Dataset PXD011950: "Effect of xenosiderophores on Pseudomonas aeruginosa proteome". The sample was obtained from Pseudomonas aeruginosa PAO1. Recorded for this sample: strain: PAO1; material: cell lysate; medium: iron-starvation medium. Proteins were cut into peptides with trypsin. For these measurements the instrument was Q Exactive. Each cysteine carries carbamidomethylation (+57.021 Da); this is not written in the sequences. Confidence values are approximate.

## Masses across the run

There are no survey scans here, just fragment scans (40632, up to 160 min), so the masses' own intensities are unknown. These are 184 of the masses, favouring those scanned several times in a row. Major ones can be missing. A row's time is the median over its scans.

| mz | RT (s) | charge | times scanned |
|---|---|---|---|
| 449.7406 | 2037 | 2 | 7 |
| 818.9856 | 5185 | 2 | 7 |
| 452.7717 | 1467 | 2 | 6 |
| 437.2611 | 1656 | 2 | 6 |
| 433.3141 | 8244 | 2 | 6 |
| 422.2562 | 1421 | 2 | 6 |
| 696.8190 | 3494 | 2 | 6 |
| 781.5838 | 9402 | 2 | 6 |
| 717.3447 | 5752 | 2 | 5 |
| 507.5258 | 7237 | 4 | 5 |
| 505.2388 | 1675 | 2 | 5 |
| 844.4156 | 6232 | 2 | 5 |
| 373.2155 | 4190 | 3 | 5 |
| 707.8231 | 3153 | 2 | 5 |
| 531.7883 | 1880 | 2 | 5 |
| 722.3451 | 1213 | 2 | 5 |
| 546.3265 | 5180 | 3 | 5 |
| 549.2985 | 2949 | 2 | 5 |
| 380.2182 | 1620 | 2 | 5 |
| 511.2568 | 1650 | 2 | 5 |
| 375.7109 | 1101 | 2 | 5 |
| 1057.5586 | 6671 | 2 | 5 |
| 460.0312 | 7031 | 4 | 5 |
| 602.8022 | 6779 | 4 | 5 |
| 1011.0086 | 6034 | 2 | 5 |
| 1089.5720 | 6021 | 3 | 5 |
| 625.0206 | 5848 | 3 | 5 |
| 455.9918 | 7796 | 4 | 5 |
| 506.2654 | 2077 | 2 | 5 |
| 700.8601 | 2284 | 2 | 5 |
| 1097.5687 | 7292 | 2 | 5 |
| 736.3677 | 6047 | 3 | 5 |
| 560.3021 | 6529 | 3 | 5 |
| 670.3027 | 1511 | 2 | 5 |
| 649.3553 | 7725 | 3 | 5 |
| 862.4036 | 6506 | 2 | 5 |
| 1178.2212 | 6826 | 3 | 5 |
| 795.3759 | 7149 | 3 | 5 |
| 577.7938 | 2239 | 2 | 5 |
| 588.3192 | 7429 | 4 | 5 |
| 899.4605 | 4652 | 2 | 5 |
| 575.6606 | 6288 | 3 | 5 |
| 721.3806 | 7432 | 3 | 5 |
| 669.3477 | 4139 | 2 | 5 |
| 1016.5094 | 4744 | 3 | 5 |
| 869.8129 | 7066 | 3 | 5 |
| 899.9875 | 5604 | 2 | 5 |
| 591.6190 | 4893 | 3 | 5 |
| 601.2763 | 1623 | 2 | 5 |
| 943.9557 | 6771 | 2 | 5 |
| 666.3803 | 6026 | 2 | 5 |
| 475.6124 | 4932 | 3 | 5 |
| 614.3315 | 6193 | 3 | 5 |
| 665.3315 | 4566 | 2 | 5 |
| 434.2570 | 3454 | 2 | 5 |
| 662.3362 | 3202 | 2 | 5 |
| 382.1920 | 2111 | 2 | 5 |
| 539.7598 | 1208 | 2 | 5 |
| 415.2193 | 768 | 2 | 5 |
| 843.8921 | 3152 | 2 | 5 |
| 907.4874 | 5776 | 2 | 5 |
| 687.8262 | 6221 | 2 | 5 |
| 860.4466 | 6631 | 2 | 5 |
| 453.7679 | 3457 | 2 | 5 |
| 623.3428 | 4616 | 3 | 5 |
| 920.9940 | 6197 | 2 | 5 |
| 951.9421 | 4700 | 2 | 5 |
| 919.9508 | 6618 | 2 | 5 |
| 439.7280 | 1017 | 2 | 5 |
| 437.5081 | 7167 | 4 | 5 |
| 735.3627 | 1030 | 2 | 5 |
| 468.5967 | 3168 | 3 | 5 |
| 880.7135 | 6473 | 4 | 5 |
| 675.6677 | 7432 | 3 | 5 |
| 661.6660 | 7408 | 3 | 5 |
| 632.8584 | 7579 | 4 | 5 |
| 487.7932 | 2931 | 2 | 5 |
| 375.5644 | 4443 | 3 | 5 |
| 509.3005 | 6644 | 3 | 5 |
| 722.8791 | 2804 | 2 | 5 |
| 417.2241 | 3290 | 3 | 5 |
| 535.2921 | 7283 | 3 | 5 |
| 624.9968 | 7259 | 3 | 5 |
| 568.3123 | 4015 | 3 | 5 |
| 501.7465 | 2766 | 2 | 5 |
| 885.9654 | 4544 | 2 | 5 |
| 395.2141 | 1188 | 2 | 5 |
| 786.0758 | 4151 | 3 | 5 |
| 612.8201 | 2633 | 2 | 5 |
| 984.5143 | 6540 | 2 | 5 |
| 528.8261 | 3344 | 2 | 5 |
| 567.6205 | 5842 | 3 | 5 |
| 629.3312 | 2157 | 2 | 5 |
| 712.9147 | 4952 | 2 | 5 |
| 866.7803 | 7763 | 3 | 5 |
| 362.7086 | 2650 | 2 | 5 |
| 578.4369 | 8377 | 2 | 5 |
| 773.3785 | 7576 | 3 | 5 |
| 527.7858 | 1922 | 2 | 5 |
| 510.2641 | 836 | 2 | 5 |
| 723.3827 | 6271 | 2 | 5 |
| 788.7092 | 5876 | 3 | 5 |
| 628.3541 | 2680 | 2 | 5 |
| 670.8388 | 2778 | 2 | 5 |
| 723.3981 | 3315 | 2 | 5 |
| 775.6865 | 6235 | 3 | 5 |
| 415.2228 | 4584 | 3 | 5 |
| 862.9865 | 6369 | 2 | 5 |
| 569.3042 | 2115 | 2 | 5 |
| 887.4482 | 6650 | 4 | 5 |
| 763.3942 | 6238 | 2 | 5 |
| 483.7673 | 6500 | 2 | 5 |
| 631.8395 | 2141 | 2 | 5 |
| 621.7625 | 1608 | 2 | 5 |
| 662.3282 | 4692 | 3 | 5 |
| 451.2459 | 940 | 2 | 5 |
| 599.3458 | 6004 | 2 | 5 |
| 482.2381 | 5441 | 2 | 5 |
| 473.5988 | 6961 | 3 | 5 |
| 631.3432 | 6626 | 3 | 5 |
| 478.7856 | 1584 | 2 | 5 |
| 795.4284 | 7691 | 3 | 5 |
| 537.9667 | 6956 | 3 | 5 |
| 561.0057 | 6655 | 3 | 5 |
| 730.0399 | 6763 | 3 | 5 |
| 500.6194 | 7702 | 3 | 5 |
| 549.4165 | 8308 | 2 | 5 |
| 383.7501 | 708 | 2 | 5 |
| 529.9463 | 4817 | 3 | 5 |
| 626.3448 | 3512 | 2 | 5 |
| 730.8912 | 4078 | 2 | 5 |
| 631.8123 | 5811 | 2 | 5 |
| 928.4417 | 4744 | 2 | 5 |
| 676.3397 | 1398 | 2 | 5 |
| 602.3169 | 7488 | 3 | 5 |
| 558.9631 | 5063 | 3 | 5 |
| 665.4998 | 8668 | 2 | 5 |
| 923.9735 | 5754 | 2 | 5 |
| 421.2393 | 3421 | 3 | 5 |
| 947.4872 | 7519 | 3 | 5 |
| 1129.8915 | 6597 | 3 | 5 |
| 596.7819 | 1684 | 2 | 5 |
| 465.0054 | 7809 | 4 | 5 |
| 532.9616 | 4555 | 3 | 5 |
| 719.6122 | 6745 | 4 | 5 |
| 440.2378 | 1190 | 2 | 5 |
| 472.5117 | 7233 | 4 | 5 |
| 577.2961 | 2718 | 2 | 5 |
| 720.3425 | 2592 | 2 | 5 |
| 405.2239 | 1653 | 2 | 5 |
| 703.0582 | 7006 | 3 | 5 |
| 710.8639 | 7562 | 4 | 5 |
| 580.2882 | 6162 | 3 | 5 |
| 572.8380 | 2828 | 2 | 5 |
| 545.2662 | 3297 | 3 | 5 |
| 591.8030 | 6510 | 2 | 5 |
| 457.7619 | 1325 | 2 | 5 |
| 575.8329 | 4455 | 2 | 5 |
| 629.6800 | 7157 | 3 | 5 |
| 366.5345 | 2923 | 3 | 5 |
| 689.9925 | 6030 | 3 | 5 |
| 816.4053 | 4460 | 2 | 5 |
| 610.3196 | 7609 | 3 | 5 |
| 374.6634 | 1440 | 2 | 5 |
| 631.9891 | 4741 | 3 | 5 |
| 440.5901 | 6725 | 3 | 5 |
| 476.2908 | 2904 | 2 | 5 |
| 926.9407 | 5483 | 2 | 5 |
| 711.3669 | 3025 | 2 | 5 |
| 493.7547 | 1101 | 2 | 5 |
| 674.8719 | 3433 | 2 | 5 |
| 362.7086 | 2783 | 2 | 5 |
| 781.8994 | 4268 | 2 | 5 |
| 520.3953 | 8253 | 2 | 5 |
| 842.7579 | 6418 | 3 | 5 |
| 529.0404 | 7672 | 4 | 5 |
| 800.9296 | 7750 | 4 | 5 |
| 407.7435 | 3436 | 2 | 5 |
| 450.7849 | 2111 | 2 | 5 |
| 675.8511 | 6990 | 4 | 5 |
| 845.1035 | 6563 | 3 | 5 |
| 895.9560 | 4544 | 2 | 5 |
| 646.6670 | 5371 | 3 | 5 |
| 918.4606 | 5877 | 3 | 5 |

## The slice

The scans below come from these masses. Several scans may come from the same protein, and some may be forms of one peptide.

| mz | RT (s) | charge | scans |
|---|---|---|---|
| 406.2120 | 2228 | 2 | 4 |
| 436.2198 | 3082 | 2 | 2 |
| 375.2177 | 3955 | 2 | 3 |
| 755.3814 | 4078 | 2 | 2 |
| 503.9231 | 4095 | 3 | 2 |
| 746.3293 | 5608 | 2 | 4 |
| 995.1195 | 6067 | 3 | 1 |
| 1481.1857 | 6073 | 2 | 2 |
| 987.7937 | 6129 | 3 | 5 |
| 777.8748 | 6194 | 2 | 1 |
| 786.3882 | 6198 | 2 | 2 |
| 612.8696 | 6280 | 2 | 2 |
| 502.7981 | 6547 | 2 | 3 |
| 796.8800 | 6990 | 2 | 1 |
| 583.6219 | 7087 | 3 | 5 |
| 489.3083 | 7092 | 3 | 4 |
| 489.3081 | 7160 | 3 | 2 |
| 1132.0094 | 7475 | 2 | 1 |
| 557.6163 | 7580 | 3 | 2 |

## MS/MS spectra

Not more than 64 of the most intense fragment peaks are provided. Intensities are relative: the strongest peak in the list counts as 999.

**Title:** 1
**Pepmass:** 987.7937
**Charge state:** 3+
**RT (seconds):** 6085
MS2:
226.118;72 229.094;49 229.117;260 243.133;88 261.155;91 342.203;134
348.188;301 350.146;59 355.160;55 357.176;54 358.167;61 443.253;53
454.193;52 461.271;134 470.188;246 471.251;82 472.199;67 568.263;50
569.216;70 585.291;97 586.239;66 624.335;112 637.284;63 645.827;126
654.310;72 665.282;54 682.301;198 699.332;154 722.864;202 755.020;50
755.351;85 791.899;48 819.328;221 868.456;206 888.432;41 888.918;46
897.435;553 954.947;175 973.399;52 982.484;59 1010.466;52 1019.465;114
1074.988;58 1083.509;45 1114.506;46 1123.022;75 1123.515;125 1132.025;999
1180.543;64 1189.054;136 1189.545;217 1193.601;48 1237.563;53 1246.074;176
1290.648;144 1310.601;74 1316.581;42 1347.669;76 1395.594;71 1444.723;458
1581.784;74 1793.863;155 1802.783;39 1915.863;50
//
Assignment: IDLENNPQEDPDHPGPPNNPFYISGGK - almost certain, 99%
Source protein: Fe(3+)-pyochelin receptor (fptA, P42512)
Peaks accounted for: 226.118 is internal PQ | 229.094 is internal NN | 229.117 is b2+ | 243.133 is internal LE | 261.155 is y3+ | 342.203 is b3+ | 348.188 is y4+ | 350.146 is internal PDH | 355.160 is internal PQE | 357.176 is internal LEN | 461.271 is y5+ | 470.188 is internal PQED | 568.263 is b5-NH3+ | 585.291 is b5+ | 624.335 is y6+ | 645.827 is y12++ | 682.301 is b6-NH3+ | 699.332 is b6+ | 722.864 is y14++ | 868.456 is y8+ | 888.432 is y17-H2O++ | 888.918 is y17-NH3++ | 897.435 is y17++ | 954.947 is y18++ | 1010.466 is y19-H2O++ | 1019.465 is y19++ | 1074.988 is y20-NH3++ | 1123.022 is y21-H2O++ | 1123.515 is y21-NH3++ | 1132.025 is y21++ | 1180.543 is y22-NH3++ | 1189.054 is y22++ | 1189.545 is y22++ isotope | 1193.601 is y11+ | 1237.563 is y23-NH3++ | 1246.074 is y23++ | 1290.648 is y12+ | 1310.601 is y24++ | 1347.669 is y13+ | 1444.723 is y14+ | 1581.784 is y15+ | 1793.863 is y17+

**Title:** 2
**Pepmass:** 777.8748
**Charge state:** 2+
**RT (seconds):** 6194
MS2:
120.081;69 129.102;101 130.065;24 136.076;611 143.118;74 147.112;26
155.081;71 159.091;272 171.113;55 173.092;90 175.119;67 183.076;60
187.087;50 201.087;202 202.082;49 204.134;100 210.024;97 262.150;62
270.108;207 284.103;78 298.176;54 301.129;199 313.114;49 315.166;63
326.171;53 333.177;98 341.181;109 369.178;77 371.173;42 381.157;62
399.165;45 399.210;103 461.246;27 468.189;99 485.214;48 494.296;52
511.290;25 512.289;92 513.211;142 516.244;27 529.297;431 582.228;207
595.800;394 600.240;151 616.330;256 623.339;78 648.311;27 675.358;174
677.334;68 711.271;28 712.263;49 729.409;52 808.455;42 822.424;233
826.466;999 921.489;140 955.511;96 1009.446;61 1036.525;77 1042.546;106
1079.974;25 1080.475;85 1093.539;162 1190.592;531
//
Assignment: (pyro)-QTWNSEPLSPVEGK - almost certain, 99%
Source protein: Fe(3+)-pyochelin receptor (fptA, P42512)
Peaks accounted for: 129.102 is y1-H2O+ | 147.112 is y1+ | 159.091 is imm. W | 204.134 is y2+ | 298.176 is internal PLS | 315.166 is y3-H2O+ | 326.171 is internal PVE | 333.177 is y3+ | 371.173 is a3+ | 381.157 is b3-H2O+ | 399.165 is b3+ | 485.214 is a4+ | 494.296 is internal PLSPV | 511.290 is y5-H2O+ | 513.211 is b4+ | 529.297 is y5+ | 582.228 is b5-H2O+ | 600.240 is b5+ | 616.330 is y6+ | 623.339 is internal PLSPVE | 711.271 is b6-H2O+ | 712.263 is b6-NH3+ | 729.409 is y7+ | 808.455 is y8-H2O+ | 826.466 is y8+ | 955.511 is y9+ | 1042.546 is y10+

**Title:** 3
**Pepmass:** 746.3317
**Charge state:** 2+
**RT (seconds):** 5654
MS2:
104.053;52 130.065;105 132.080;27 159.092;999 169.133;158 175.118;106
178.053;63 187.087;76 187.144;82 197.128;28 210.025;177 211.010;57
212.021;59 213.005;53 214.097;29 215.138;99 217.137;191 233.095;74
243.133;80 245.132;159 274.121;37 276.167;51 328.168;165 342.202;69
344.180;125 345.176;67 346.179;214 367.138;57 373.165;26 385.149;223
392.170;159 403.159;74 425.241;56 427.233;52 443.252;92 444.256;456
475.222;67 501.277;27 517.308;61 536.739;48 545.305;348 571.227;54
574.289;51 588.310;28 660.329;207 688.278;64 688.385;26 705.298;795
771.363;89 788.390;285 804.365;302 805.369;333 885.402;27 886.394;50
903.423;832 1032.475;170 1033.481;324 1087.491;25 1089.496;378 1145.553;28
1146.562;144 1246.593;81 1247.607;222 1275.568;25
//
Assignment: ESWWDQDTPATR - almost certain, 99%
Source protein: Fe(3+)-pyochelin receptor (fptA, P42512)
Peaks accounted for: 159.092 is imm. W | 175.118 is y1+ | 274.121 is internal SW | 276.167 is y2+ | 373.165 is internal WW | 385.149 is b3-H2O+ | 403.159 is b3+ | 427.233 is y4-NH3+ | 444.256 is y4+ | 536.739 is y9-NH3++ | 545.305 is y5+ | 571.227 is b4-H2O+ | 660.329 is y6+ | 771.363 is y7-NH3+ | 788.390 is y7+ | 885.402 is y8-H2O+ | 886.394 is y8-NH3+ | 903.423 is y8+ | 1089.496 is y9+ | 1275.568 is y10+
Likely interfering peptide: IMTLEVVPTDCGR (2+, m/z 745.87): 245.132 is b2+ | 346.179 is b3+ | 392.170 is y3+ | 588.310 is b5+ | 705.298 is y6+ | 804.365 is y7+ | 1032.475 is y9+

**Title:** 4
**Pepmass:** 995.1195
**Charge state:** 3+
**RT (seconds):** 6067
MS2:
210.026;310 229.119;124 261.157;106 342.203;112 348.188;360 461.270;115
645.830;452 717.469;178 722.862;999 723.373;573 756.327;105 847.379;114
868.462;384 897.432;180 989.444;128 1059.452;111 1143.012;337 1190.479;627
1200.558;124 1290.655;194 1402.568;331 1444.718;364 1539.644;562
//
Assignment: IDLENNPQEDPDHPGPPNNPFYISGGK and a sodium ion in place of a proton (+21.982 Da), position not fixed by the fragments - about even, 40% or anything else - about even, 60%
Source protein: Fe(3+)-pyochelin receptor (fptA, P42512), if the peptide is right
Peaks accounted for: 229.119 is b2+ | 261.157 is y3+ | 342.203 is b3+ | 348.188 is y4+ | 461.270 is y5+ | 645.830 is y12++ | 722.862 is y14++ | 868.462 is y8+ | 897.432 is y17++ | 989.444 is p-NH3+++ | 1143.012 is y21++ | 1190.479 is b10+ | 1290.655 is y12+ | 1402.568 is b12+ | 1444.718 is y14+ | 1539.644 is b13+

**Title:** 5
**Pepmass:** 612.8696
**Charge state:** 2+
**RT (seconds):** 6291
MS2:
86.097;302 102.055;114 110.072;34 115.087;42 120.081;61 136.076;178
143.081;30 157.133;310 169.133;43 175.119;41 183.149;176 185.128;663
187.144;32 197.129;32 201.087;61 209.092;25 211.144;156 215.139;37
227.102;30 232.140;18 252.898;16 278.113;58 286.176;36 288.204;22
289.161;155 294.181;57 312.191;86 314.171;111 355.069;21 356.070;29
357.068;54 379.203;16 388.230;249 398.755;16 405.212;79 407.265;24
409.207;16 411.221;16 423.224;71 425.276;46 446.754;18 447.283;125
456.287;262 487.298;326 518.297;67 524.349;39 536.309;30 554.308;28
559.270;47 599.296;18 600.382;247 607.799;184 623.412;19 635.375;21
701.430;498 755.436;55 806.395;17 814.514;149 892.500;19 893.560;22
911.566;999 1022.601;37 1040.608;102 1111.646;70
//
Assignment: LAEPLTLVVGGR - almost certain, 99%
Source protein: Fe(3+)-pyochelin receptor (fptA, P42512)
Peaks accounted for: 86.097 is imm. L/I | 102.055 is imm. E | 157.133 is a2+ | 175.119 is y1+ | 183.149 is internal PL-CO | 185.128 is b2+ | 187.144 is internal LT-CO | 197.129 is internal LT-H2O | 201.087 is internal AE | 209.092 is internal EP-H2O | 211.144 is internal PL | 215.139 is internal LT | 227.102 is internal EP | 232.140 is y2+ | 286.176 is a3+ | 289.161 is y3+ | 294.181 is internal PLT-H2O | 312.191 is internal PLT | 314.171 is b3+ | 388.230 is y4+ | 398.755 is y8-H2O++ | 411.221 is b4+ | 425.276 is internal PLTL | 447.283 is y9-H2O++ | 456.287 is y9++ | 487.298 is y5+ | 600.382 is y6+ | 623.412 is internal PLTLVV | 701.430 is y7+ | 814.514 is y8+ | 893.560 is y9-H2O+ | 911.566 is y9+ | 1022.601 is y10-H2O+ | 1040.608 is y10+ | 1111.646 is y11+

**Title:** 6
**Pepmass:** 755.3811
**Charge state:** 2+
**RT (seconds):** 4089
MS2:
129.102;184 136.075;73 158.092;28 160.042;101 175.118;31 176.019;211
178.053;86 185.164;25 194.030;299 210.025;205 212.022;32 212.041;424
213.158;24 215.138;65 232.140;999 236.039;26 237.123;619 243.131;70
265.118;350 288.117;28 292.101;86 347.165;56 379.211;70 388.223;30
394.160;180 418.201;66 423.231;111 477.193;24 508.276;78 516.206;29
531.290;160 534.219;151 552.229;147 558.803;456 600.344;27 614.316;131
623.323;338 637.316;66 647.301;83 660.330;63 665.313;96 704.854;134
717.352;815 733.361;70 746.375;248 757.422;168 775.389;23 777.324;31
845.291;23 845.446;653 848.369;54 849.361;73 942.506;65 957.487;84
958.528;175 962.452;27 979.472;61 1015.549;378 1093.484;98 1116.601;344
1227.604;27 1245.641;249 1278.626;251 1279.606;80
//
Assignment: TYETGIKGELADGR - almost certain, 99%
Source protein: Fe(3+)-pyochelin receptor (fptA, P42512)
Peaks accounted for: 136.075 is imm. Y | 158.092 is y1-NH3+ | 175.118 is y1+ | 215.138 is internal EL-CO | 232.140 is y2+ | 237.123 is a2+ | 243.131 is internal EL | 265.118 is b2+ | 288.117 is internal ETG | 347.165 is y3+ | 394.160 is b3+ | 418.201 is y4+ | 423.231 is y8++ | 477.193 is b4-H2O+ | 508.276 is y10++ | 531.290 is y5+ | 534.219 is b5-H2O+ | 552.229 is b5+ | 558.803 is y11++ | 614.316 is y12-H2O++ | 623.323 is y12++ | 637.316 is a6+ | 647.301 is b6-H2O+ | 660.330 is y6+ | 665.313 is b6+ | 704.854 is y13++ | 717.352 is y7+ | 746.375 is p-H2O++ | 775.389 is b7-H2O+ | 845.446 is y8+ | 958.528 is y9+ | 962.452 is b9-NH3+ | 979.472 is b9+ | 1015.549 is y10+ | 1116.601 is y11+ | 1245.641 is y12+ | 1278.626 is b12+

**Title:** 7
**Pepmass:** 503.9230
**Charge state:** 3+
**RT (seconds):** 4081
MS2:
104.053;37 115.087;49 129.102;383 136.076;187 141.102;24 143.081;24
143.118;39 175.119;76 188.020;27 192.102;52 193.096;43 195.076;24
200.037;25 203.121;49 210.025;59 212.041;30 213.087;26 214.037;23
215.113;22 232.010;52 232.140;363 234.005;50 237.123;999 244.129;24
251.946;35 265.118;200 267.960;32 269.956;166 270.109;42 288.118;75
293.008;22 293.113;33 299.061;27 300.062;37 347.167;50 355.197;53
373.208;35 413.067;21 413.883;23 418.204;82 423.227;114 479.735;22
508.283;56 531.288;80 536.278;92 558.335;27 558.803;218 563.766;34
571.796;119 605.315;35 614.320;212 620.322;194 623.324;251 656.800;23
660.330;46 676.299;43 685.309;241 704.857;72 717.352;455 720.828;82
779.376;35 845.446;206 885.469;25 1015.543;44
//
Same neutral mass as scan 6, at another charge and at about the same time. Shared peaks include scan 6's y7+, y8+, y8++, y10+, y10++, y11++, y12++ and y13++.
Assignment: TYETGIKGELADGR - almost certain, 99%
Source protein: Fe(3+)-pyochelin receptor (fptA, P42512)
Peaks accounted for: 136.076 is imm. Y | 175.119 is y1+ | 215.113 is y2-NH3+ | 232.140 is y2+ | 237.123 is a2+ | 265.118 is b2+ | 270.109 is internal ETG-H2O | 288.118 is internal ETG | 293.113 is internal YE | 347.167 is y3+ | 418.204 is y4+ | 423.227 is y8++ | 508.283 is y10++ | 531.288 is y5+ | 558.803 is y11++ | 614.320 is y12-H2O++ | 623.324 is y12++ | 660.330 is y6+ | 704.857 is y13++ | 717.352 is y7+ | 845.446 is y8+ | 1015.543 is y10+

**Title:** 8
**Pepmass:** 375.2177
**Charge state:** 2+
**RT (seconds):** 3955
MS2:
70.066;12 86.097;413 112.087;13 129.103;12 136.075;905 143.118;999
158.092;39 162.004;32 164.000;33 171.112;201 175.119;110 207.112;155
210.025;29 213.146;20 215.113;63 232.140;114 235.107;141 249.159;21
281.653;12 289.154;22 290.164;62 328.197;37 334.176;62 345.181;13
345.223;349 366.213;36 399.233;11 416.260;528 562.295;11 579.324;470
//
Assignment: GLYALGR - about even, 45% or GIYALGR - about even, 45%
The sequence fits with Ile and with Leu.
Source protein: Fe(3+)-pyochelin receptor (fptA, P42512)
Peaks accounted for (best match): 86.097 is imm. L/I | 112.087 is imm. R-NH3 | 136.075 is imm. Y | 143.118 is a2+ | 158.092 is y1-NH3+ | 171.112 is b2+ | 175.119 is y1+ | 207.112 is internal YA-CO | 215.113 is y2-NH3+ | 232.140 is y2+ | 235.107 is internal YA | 281.653 is y5-NH3++ | 290.164 is y5++ | 328.197 is y3-NH3+ | 334.176 is b3+ | 345.223 is y3+ | 366.213 is p-H2O++ | 399.233 is y4-NH3+ | 416.260 is y4+ | 562.295 is y5-NH3+ | 579.324 is y5+

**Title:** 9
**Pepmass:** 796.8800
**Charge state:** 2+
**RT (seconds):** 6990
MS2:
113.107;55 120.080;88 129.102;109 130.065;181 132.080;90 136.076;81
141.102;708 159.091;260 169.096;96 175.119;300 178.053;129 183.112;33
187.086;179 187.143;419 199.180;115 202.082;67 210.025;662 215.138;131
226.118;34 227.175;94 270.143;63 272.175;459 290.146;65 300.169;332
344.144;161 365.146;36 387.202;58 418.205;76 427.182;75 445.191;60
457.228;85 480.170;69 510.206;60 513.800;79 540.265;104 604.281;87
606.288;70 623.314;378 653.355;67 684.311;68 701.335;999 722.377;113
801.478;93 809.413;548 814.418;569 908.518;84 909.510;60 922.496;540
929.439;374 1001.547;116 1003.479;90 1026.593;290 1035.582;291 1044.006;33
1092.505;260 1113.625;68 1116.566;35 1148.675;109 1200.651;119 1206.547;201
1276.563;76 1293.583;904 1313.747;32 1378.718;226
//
Assignment: LWSNYDLPWQDR - almost certain, 99%
Source protein: Fe(3+)-pyochelin receptor (fptA, P42512)
Peaks accounted for: 136.076 is imm. Y | 159.091 is imm. W | 175.119 is y1+ | 202.082 is internal SN | 272.175 is a2+ | 290.146 is y2+ | 300.169 is b2+ | 365.146 is internal SNY | 387.202 is b3+ | 418.205 is y3+ | 480.170 is internal SNYD | 604.281 is y4+ | 684.311 is y5-NH3+ | 701.335 is y5+ | 814.418 is y6+ | 929.439 is y7+ | 1092.505 is y8+ | 1206.547 is y9+ | 1276.563 is y10-NH3+ | 1293.583 is y10+

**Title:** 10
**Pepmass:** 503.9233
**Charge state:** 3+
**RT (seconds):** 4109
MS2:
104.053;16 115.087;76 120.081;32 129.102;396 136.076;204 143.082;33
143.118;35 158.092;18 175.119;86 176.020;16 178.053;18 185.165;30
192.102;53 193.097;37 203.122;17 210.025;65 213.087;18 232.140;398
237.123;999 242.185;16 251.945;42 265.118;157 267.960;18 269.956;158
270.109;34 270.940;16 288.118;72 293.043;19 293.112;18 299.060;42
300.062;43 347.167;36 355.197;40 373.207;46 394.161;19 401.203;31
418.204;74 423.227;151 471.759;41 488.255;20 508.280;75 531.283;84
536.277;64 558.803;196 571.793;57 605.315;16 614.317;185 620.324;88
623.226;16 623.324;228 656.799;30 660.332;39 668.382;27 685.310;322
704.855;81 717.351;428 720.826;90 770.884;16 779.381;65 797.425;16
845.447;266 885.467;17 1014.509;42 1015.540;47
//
Same neutral mass as scan 6, at another charge and at about the same time. The peaks in common include that scan's y6+, y7+, y8+, y8++, y10++, y11++, y12++ and y13++.
Assignment: TYETGIKGELADGR - almost certain, 99%
Source protein: Fe(3+)-pyochelin receptor (fptA, P42512)
Peaks accounted for: 136.076 is imm. Y | 158.092 is y1-NH3+ | 175.119 is y1+ | 232.140 is y2+ | 237.123 is a2+ | 242.185 is internal IK | 265.118 is b2+ | 270.109 is internal ETG-H2O | 288.118 is internal ETG | 293.112 is internal YE | 347.167 is y3+ | 394.161 is b3+ | 401.203 is internal ETGI | 418.204 is y4+ | 423.227 is y8++ | 508.280 is y10++ | 531.283 is y5+ | 558.803 is y11++ | 614.317 is y12-H2O++ | 623.324 is y12++ | 660.332 is y6+ | 704.855 is y13++ | 717.351 is y7+ | 845.447 is y8+

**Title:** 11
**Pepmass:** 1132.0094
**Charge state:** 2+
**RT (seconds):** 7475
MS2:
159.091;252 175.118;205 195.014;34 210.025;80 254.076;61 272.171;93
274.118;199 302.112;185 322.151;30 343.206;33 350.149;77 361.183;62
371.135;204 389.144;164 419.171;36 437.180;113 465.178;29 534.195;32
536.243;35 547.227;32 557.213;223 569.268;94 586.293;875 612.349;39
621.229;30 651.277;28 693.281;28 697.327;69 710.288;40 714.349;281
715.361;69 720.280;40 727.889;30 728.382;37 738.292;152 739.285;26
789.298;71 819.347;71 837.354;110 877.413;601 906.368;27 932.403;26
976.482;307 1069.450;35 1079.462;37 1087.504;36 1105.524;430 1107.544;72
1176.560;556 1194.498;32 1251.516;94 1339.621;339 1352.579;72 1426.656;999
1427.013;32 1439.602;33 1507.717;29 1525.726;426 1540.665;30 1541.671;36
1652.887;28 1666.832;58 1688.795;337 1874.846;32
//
Assignment: DWSWYVSYAEVYQPQADR - almost certain, 99%
Source protein: Fe(3+)-pyochelin receptor (fptA, P42512)
Peaks accounted for: 159.091 is imm. W | 175.118 is y1+ | 274.118 is a2+ | 302.112 is b2+ | 322.151 is internal WY-CO | 350.149 is internal WY | 361.183 is y3+ | 371.135 is b3-H2O+ | 389.144 is b3+ | 419.171 is internal SWY-H2O | 437.180 is internal SWY | 557.213 is b4-H2O+ | 569.268 is y5-NH3+ | 586.293 is y5+ | 697.327 is y6-NH3+ | 710.288 is a5+ | 714.349 is y6+ | 720.280 is b5-H2O+ | 738.292 is b5+ | 819.347 is b6-H2O+ | 837.354 is b6+ | 877.413 is y7+ | 906.368 is b7-H2O+ | 976.482 is y8+ | 1087.504 is y9-H2O+ | 1105.524 is y9+ | 1176.560 is y10+ | 1339.621 is y11+ | 1426.656 is y12+ | 1507.717 is y13-H2O+ | 1525.726 is y13+ | 1688.795 is y14+

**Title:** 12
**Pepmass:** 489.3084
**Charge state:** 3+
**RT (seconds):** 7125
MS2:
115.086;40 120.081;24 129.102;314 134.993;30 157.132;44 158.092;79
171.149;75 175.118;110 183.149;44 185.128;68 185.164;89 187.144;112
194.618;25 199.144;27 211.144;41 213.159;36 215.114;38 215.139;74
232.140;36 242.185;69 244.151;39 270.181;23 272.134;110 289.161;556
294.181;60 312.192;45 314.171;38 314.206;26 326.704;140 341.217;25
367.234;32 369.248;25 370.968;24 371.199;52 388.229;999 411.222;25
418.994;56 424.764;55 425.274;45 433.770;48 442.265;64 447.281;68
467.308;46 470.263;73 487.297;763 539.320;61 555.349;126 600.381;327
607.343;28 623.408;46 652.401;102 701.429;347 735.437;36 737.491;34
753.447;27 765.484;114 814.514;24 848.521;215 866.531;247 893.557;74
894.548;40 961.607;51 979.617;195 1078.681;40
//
Against scan 5, this peptide measures about 241.18 Da heavier. Shared peaks include scan 5's y1+, y2+, y3+, y4+, y5+, y6+, y7+ and y8+. Shifted by that mass: that scan's b3+ to 555.349 (b5+ here), b4+ to 652.401 (b6+ here).
Assignment: IKLAEPLTLVVGGR - highly likely, 95% or KILAEPLTLVVGGR - less likely, 5%
The order of two neighbouring residues is in doubt.
Source protein: Fe(3+)-pyochelin receptor (fptA, P42512)
Peaks accounted for (best match): 157.132 is internal LA-CO | 158.092 is y1-NH3+ | 171.149 is internal VV-CO | 175.118 is y1+ | 183.149 is internal PL-CO | 185.128 is internal LA | 185.164 is internal LV-CO | 187.144 is internal LT-CO | 194.618 is y4++ | 199.144 is internal VV | 211.144 is internal PL | 213.159 is internal LV | 215.114 is y2-NH3+ | 215.139 is internal LT | 232.140 is y2+ | 242.185 is b2+ | 244.151 is y5++ | 272.134 is y3-NH3+ | 289.161 is y3+ | 294.181 is internal PLT-H2O | 312.192 is internal PLT | 314.171 is internal LAE | 314.206 is internal TLV | 326.704 is b6++ | 369.248 is internal LVVG | 371.199 is y4-NH3+ | 388.229 is y4+ | 411.222 is internal LAEP | 424.764 is b8-H2O++ | 425.274 is internal PLTL | 433.770 is b8++ | 442.265 is internal KLAE | 447.281 is y9-H2O++ | 487.297 is y5+ | 555.349 is b5+ | 600.381 is y6+ | 623.408 is internal PLTLVV | 652.401 is b6+ | 701.429 is y7+ | 737.491 is a7+ | 765.484 is b7+ | 814.514 is y8+ | 848.521 is b8-H2O+ | 866.531 is b8+ | 893.557 is y9-H2O+ | 961.607 is b9-H2O+ | 979.617 is b9+ | 1078.681 is b10+

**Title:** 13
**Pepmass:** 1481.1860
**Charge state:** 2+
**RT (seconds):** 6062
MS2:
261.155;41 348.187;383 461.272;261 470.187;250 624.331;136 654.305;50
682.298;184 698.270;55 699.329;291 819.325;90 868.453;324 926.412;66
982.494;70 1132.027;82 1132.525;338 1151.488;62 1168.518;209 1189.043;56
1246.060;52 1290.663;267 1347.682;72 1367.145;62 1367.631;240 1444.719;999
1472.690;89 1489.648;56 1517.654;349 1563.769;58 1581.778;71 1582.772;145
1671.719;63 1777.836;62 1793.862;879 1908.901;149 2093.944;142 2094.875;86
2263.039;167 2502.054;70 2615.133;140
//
The same neutral mass as scan 1, in a different charge state and at about the same time. The peaks in common include that scan's y12+, y13+, y14+, y15+, y17+, y21++, y22++ and y23++.
Assignment: IDLENNPQEDPDHPGPPNNPFYISGGK - almost certain, 99%
Source protein: Fe(3+)-pyochelin receptor (fptA, P42512)
Peaks accounted for: 261.155 is y3+ | 348.187 is y4+ | 461.272 is y5+ | 470.187 is internal PQED | 624.331 is y6+ | 682.298 is b6-NH3+ | 699.329 is b6+ | 868.453 is y8+ | 982.494 is y9+ | 1132.027 is y21++ | 1151.488 is b10-NH3+ | 1168.518 is b10+ | 1189.043 is y22++ | 1246.060 is y23++ | 1290.663 is y12+ | 1347.682 is y13+ | 1367.145 is y25++ | 1444.719 is y14+ | 1472.690 is p-NH3++ | 1489.648 is a13+ | 1517.654 is b13+ | 1563.769 is y15-H2O+ | 1581.778 is y15+ | 1671.719 is b15+ | 1793.862 is y17+ | 1908.901 is y18+ | 2093.944 is b19+ | 2263.039 is y21+

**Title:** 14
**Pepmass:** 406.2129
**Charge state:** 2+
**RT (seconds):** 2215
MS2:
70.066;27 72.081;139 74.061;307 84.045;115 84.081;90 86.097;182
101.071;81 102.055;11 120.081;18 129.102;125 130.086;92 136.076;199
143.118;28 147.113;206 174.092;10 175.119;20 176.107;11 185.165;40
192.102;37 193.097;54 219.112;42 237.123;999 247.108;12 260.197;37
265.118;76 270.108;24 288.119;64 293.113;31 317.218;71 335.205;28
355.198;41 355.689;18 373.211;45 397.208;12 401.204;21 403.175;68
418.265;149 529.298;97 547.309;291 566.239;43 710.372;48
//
Against scan 7, the neutral mass is about 698.34 Da lighter. Shared peaks include scan 7's b2+. Shifted by that mass, divided by the ion's charge: that scan's y8+ to 147.113 (y1+ here), y13++ to 355.689 (y6++ here).
Assignment: TYETGIK - almost certain, 99%
Source protein: Fe(3+)-pyochelin receptor (fptA, P42512)
Peaks accounted for: 74.061 is a1+ | 84.045 is imm. E-H2O | 84.081 is imm. K-NH3 | 86.097 is imm. L/I | 102.055 is imm. E | 129.102 is y1-H2O+ | 130.086 is y1-NH3+ | 136.076 is imm. Y | 147.113 is y1+ | 237.123 is a2+ | 247.108 is b2-H2O+ | 260.197 is y2+ | 265.118 is b2+ | 270.108 is internal ETG-H2O | 288.119 is internal ETG | 293.113 is internal YE | 317.218 is y3+ | 355.689 is y6++ | 397.208 is p-H2O++ | 401.204 is internal ETGI | 418.265 is y4+ | 529.298 is y5-H2O+ | 547.309 is y5+ | 710.372 is y6+

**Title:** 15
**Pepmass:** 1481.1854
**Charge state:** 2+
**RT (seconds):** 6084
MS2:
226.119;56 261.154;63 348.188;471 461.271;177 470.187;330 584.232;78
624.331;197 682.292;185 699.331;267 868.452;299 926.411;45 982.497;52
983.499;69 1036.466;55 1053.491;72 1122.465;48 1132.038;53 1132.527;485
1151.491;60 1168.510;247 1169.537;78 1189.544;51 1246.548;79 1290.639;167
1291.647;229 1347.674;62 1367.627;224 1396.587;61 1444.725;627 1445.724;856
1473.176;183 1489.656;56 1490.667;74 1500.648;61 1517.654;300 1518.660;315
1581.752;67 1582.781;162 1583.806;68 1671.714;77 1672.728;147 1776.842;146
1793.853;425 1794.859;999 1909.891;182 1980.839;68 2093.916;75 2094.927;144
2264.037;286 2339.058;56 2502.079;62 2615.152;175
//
The same precursor as scan 13 and at about the same time. Recurring here: scan 13's y8+, y9+, y12+, y13+, y14+, y15+, y17+ and y21++.
Assignment: IDLENNPQEDPDHPGPPNNPFYISGGK - almost certain, 99%
Source protein: Fe(3+)-pyochelin receptor (fptA, P42512)
Peaks accounted for: 226.119 is internal PQ | 261.154 is y3+ | 348.188 is y4+ | 461.271 is y5+ | 470.187 is internal PQED | 624.331 is y6+ | 682.292 is b6-NH3+ | 699.331 is b6+ | 868.452 is y8+ | 982.497 is y9+ | 1036.466 is b9-NH3+ | 1053.491 is b9+ | 1132.038 is y21++ | 1151.491 is b10-NH3+ | 1168.510 is b10+ | 1169.537 is b21++ | 1290.639 is y12+ | 1291.647 is y12+ isotope | 1347.674 is y13+ | 1444.725 is y14+ | 1445.724 is y14+ isotope | 1489.656 is a13+ | 1490.667 is a13+ isotope | 1500.648 is b13-NH3+ | 1517.654 is b13+ | 1518.660 is b13+ isotope | 1581.752 is y15+ | 1671.714 is b15+ | 1672.728 is b15+ isotope | 1776.842 is y17-NH3+ | 1793.853 is y17+ | 2093.916 is b19+ | 2094.927 is b19+ isotope

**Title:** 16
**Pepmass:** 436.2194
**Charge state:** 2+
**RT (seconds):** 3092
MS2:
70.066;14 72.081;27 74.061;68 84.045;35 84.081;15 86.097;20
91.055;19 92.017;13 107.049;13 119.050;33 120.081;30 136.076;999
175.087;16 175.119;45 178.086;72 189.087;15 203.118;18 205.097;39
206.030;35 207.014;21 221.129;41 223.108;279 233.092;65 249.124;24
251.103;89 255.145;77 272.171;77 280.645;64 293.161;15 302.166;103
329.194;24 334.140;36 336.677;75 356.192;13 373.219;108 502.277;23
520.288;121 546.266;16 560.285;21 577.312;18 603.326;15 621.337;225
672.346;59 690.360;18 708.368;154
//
Assignment: YSTFTPR - almost certain, 99%
Source protein: Fe(3+)-pyochelin receptor (fptA, P42512)
Peaks accounted for: 70.066 is imm. P | 74.061 is imm. T | 120.081 is imm. F | 136.076 is imm. Y | 175.119 is y1+ | 189.087 is internal ST | 221.129 is internal TF-CO | 223.108 is a2+ | 233.092 is b2-H2O+ | 249.124 is internal TF | 251.103 is b2+ | 255.145 is y2-NH3+ | 272.171 is y2+ | 302.166 is y5-H2O++ | 334.140 is b3-H2O+ | 356.192 is y3-NH3+ | 373.219 is y3+ | 502.277 is y4-H2O+ | 520.288 is y4+ | 603.326 is y5-H2O+ | 621.337 is y5+ | 690.360 is y6-H2O+ | 708.368 is y6+

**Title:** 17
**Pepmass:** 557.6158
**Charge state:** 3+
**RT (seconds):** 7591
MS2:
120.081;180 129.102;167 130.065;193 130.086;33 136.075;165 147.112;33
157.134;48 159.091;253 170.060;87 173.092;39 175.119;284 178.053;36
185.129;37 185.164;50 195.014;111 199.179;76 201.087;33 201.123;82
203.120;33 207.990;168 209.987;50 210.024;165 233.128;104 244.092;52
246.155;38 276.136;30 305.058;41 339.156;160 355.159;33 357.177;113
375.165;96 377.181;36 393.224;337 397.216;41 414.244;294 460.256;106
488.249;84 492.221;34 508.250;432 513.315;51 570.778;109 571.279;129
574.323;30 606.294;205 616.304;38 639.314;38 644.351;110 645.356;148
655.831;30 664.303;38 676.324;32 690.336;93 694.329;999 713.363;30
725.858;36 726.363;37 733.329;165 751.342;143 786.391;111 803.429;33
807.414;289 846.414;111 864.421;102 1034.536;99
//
Assignment: QFTPYGGLIWDFAR - almost certain, 99%
Source protein: Fe(3+)-pyochelin receptor (fptA, P42512)
Peaks accounted for: 120.081 is imm. F | 136.075 is imm. Y | 159.091 is imm. W | 175.119 is y1+ | 246.155 is y2+ | 276.136 is b2+ | 339.156 is y5-NH3++ | 375.165 is internal PYGG | 377.181 is b3+ | 393.224 is y3+ | 488.249 is internal PYGGL | 508.250 is y4+ | 639.314 is y11-NH3++ | 676.324 is y5-H2O+ | 694.329 is b6+ | 733.329 is b7-H2O+ | 751.342 is b7+ | 807.414 is y6+ | 846.414 is b8-H2O+ | 864.421 is b8+ | 1034.536 is y9+

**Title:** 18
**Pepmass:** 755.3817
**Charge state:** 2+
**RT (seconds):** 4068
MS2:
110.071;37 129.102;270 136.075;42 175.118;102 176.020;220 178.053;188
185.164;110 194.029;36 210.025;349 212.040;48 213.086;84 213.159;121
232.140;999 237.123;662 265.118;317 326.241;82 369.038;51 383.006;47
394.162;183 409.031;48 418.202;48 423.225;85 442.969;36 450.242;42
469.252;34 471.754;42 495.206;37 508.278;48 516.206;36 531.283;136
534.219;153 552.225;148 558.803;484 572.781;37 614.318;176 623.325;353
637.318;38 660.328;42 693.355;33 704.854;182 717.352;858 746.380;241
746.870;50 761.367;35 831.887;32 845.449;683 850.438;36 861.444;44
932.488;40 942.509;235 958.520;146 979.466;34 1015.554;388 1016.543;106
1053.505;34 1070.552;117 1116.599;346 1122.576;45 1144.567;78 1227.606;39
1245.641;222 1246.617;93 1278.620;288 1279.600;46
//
Same neutral mass as scan 10, in a different charge state. Shared peaks include that scan's y6+, y7+, y8+, y8++, y10++, y11++, y12++ and y13++.
Assignment: TYETGIKGELADGR - almost certain, 99%
Source protein: Fe(3+)-pyochelin receptor (fptA, P42512)
Peaks accounted for: 136.075 is imm. Y | 175.118 is y1+ | 232.140 is y2+ | 237.123 is a2+ | 265.118 is b2+ | 394.162 is b3+ | 418.202 is y4+ | 423.225 is y8++ | 495.206 is b4+ | 508.278 is y10++ | 531.283 is y5+ | 534.219 is b5-H2O+ | 552.225 is b5+ | 558.803 is y11++ | 614.318 is y12-H2O++ | 623.325 is y12++ | 660.328 is y6+ | 704.854 is y13++ | 717.352 is y7+ | 746.380 is p-H2O++ | 746.870 is p-NH3++ | 845.449 is y8+ | 850.438 is b8+ | 958.520 is y9+ | 979.466 is b9+ | 1015.554 is y10+ | 1116.599 is y11+ | 1245.641 is y12+ | 1278.620 is b12+

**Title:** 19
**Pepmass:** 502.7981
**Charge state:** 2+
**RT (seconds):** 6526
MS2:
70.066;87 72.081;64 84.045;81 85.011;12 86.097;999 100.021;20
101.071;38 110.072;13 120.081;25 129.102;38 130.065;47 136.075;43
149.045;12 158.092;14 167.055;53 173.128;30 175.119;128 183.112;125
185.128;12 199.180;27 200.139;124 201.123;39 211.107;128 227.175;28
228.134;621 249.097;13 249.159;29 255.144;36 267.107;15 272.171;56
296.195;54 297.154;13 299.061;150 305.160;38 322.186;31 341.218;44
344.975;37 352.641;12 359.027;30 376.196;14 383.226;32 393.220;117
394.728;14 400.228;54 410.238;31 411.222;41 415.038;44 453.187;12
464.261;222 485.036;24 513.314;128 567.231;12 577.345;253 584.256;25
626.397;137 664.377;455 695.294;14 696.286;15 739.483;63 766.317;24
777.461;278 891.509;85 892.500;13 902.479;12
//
Assignment: LNLSLAAFR - almost certain, 99%
Source protein: Fe(3+)-pyochelin receptor (fptA, P42512)
Peaks accounted for: 86.097 is imm. L/I | 120.081 is imm. F | 158.092 is y1-NH3+ | 173.128 is internal LS-CO | 175.119 is y1+ | 183.112 is internal LS-H2O | 185.128 is internal LA | 200.139 is a2+ | 201.123 is internal LS | 211.107 is b2-NH3+ | 228.134 is b2+ | 305.160 is y2-NH3+ | 322.186 is y2+ | 341.218 is b3+ | 376.196 is y3-NH3+ | 393.220 is y3+ | 410.238 is b4-H2O+ | 411.222 is b4-NH3+ | 464.261 is y4+ | 577.345 is y5+ | 664.377 is y6+ | 777.461 is y7+ | 891.509 is y8+

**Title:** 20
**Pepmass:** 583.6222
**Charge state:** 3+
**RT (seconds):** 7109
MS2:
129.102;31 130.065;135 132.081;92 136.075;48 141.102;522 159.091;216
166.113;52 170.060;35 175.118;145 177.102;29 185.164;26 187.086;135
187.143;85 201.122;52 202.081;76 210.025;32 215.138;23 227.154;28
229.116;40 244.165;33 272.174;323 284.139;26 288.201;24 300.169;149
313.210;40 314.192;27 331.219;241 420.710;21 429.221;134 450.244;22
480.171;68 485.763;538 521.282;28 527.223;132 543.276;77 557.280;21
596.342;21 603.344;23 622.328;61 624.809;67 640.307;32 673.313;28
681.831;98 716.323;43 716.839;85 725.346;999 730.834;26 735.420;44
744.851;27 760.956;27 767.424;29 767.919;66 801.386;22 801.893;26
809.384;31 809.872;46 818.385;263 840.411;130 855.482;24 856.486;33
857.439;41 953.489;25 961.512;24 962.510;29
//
Against scan 9, the neutral mass is about 156.10 Da heavier. The peaks in common include scan 9's b2+ and y1+. Shifted by that mass: that scan's y5+ to 857.439 (y6+ here).
Assignment: LWSNYDLPWQDRR - almost certain, 99%
Source protein: Fe(3+)-pyochelin receptor (fptA, P42512)
Peaks accounted for: 136.075 is imm. Y | 159.091 is imm. W | 166.113 is y2++ | 175.118 is y1+ | 201.122 is internal DL-CO | 202.081 is internal SN | 229.116 is internal DL | 272.174 is a2+ | 284.139 is internal PW | 300.169 is b2+ | 313.210 is y2-H2O+ | 314.192 is y2-NH3+ | 331.219 is y2+ | 420.710 is y6-NH3++ | 429.221 is y6++ | 480.171 is internal SNYD | 485.763 is y7++ | 527.223 is internal PWQD | 543.276 is y8++ | 557.280 is y4-NH3+ | 624.809 is y9++ | 673.313 is y10-NH3++ | 681.831 is y10++ | 716.839 is y11-NH3++ | 725.346 is y11++ | 809.384 is y12-H2O++ | 809.872 is y12-NH3++ | 818.385 is y12++ | 840.411 is y6-NH3+ | 857.439 is y6+ | 953.489 is y7-NH3+

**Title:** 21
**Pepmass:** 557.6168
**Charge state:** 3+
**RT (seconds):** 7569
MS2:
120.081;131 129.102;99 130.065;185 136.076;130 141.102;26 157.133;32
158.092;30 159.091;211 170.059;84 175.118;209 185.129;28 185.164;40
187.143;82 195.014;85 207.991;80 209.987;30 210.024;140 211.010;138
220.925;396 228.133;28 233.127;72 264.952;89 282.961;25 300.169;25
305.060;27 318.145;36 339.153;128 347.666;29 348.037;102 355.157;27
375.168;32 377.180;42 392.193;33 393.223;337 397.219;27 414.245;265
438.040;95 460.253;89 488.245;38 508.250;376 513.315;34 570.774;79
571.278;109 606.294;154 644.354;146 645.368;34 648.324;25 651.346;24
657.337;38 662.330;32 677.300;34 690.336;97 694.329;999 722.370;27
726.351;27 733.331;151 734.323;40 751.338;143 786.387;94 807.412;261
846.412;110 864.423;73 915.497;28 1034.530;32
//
The same precursor as scan 17 and at about the same time. Recurring here: scan 17's b3+, b7+, b8+, y1+, y3+, y4+, y6+ and y9+.
Assignment: QFTPYGGLIWDFAR - almost certain, 99%
Source protein: Fe(3+)-pyochelin receptor (fptA, P42512)
Peaks accounted for: 120.081 is imm. F | 136.076 is imm. Y | 158.092 is y1-NH3+ | 159.091 is imm. W | 175.118 is y1+ | 228.133 is internal GGL | 300.169 is internal IW | 318.145 is internal PYG | 339.153 is y5-NH3++ | 347.666 is y5++ | 375.168 is internal PYGG | 377.180 is b3+ | 393.223 is y3+ | 488.245 is internal PYGGL | 508.250 is y4+ | 733.331 is b7-H2O+ | 751.338 is b7+ | 807.412 is y6+ | 846.412 is b8-H2O+ | 864.423 is b8+ | 1034.530 is y9+

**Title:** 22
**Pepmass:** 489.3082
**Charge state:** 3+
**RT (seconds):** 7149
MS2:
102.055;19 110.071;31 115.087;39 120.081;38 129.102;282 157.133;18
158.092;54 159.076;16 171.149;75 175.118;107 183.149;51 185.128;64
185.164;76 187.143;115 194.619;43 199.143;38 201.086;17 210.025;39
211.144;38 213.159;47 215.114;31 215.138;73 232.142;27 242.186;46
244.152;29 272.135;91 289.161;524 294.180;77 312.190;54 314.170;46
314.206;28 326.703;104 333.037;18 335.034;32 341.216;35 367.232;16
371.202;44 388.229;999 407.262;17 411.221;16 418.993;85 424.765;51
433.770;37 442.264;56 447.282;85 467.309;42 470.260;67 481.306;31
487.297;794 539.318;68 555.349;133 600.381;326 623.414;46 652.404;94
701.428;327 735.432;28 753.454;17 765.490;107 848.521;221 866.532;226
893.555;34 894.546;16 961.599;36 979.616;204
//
The same precursor as scan 12 and at about the same time. Shared peaks include scan 12's y2+, y3+, y4+, y4++, y5+, y5++, y6+ and y7+.
Assignment: IKLAEPLTLVVGGR - highly likely, 95%
Source protein: Fe(3+)-pyochelin receptor (fptA, P42512)
Peaks accounted for: 102.055 is imm. E | 157.133 is internal LA-CO | 158.092 is y1-NH3+ | 171.149 is internal VV-CO | 175.118 is y1+ | 183.149 is internal PL-CO | 185.128 is internal LA | 185.164 is internal LV-CO | 187.143 is internal LT-CO | 194.619 is y4++ | 199.143 is internal VV | 201.086 is internal AE | 211.144 is internal PL | 213.159 is internal LV | 215.114 is y2-NH3+ | 215.138 is internal LT | 232.142 is y2+ | 242.186 is b2+ | 244.152 is y5++ | 272.135 is y3-NH3+ | 289.161 is y3+ | 294.180 is internal PLT-H2O | 312.190 is internal PLT | 314.170 is internal LAE | 314.206 is internal TLV | 326.703 is b6++ | 371.202 is y4-NH3+ | 388.229 is y4+ | 411.221 is internal LAEP | 424.765 is b8-H2O++ | 433.770 is b8++ | 442.264 is internal KLAE | 447.282 is y9-H2O++ | 481.306 is b9-H2O++ | 487.297 is y5+ | 555.349 is b5+ | 600.381 is y6+ | 623.414 is internal PLTLVV | 652.404 is b6+ | 701.428 is y7+ | 765.490 is b7+ | 848.521 is b8-H2O+ | 866.532 is b8+ | 893.555 is y9-H2O+ | 894.546 is y9-NH3+ | 961.599 is b9-H2O+ | 979.616 is b9+

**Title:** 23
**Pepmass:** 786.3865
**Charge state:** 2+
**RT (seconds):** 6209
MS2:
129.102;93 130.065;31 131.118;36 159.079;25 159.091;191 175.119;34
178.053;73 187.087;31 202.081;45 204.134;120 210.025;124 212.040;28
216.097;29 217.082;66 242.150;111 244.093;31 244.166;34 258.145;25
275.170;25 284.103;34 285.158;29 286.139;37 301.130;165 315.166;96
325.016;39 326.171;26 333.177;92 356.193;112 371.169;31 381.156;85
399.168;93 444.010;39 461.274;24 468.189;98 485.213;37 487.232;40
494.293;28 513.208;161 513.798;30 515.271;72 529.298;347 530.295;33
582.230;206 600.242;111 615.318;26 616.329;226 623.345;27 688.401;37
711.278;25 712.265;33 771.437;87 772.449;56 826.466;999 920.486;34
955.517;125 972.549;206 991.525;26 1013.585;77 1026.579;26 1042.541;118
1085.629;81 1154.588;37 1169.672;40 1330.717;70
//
Against scan 2, this peptide measures about 17.02 Da heavier. The peaks in common include that scan's y2+, y3+, y5+, y6+, y8+, y9+ and y10+.
Assignment: QTWNSEPLSPVEGK - almost certain, 99%
Source protein: Fe(3+)-pyochelin receptor (fptA, P42512)
Peaks accounted for: 129.102 is y1-H2O+ | 159.091 is imm. W | 202.081 is internal NS | 204.134 is y2+ | 217.082 is internal SE | 286.139 is internal VEG | 301.130 is internal WN | 315.166 is y3-H2O+ | 326.171 is internal PVE | 333.177 is y3+ | 399.168 is b3-NH3+ | 494.293 is internal PLSPV | 513.208 is b4-NH3+ | 529.298 is y5+ | 600.242 is b5-NH3+ | 616.329 is y6+ | 826.466 is y8+ | 955.517 is y9+ | 1042.541 is y10+

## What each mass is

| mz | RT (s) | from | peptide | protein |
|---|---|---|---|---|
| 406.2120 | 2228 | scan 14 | TYETGIK | fptA |
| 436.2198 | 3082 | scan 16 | YSTFTPR | fptA |
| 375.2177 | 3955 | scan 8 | GLYALGR (I or L uncertain) | fptA |
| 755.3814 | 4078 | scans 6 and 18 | TYETGIKGELADGR | fptA |
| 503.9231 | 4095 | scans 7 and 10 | TYETGIKGELADGR | fptA |
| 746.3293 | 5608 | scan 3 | ESWWDQDTPATR | fptA |
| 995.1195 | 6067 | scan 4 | IDLENNPQEDPDHPGPPNNPFYISGGK with a sodium ion in place of a proton (+21.982 Da); the site is not settled (only a guess) | fptA, if the peptide is right |
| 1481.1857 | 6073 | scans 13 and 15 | IDLENNPQEDPDHPGPPNNPFYISGGK | fptA |
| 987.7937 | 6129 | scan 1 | IDLENNPQEDPDHPGPPNNPFYISGGK | fptA |
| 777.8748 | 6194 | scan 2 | (pyro)-QTWNSEPLSPVEGK | fptA |
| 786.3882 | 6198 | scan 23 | QTWNSEPLSPVEGK | fptA |
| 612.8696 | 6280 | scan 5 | LAEPLTLVVGGR | fptA |
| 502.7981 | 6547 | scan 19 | LNLSLAAFR | fptA |
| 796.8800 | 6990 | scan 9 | LWSNYDLPWQDR | fptA |
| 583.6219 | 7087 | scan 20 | LWSNYDLPWQDRR | fptA |
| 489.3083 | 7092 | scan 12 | IKLAEPLTLVVGGR | fptA |
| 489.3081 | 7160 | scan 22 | IKLAEPLTLVVGGR | fptA |
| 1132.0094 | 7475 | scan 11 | DWSWYVSYAEVYQPQADR | fptA |
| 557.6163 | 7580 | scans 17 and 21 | QFTPYGGLIWDFAR | fptA |

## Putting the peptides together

- Scans 1, 2, 3, 5, 6, 7, 8, 9, 10, 11, 12, 13, 14, 15, 16, 17, 18, 19, 20, 21, 22 and 23: 14 peptides of Fe(3+)-pyochelin receptor (fptA, P42512). These scans cover residues 438-470, 476-571, 614-620 and 625-637 of its 720 residues. Scan 4 may belong here too.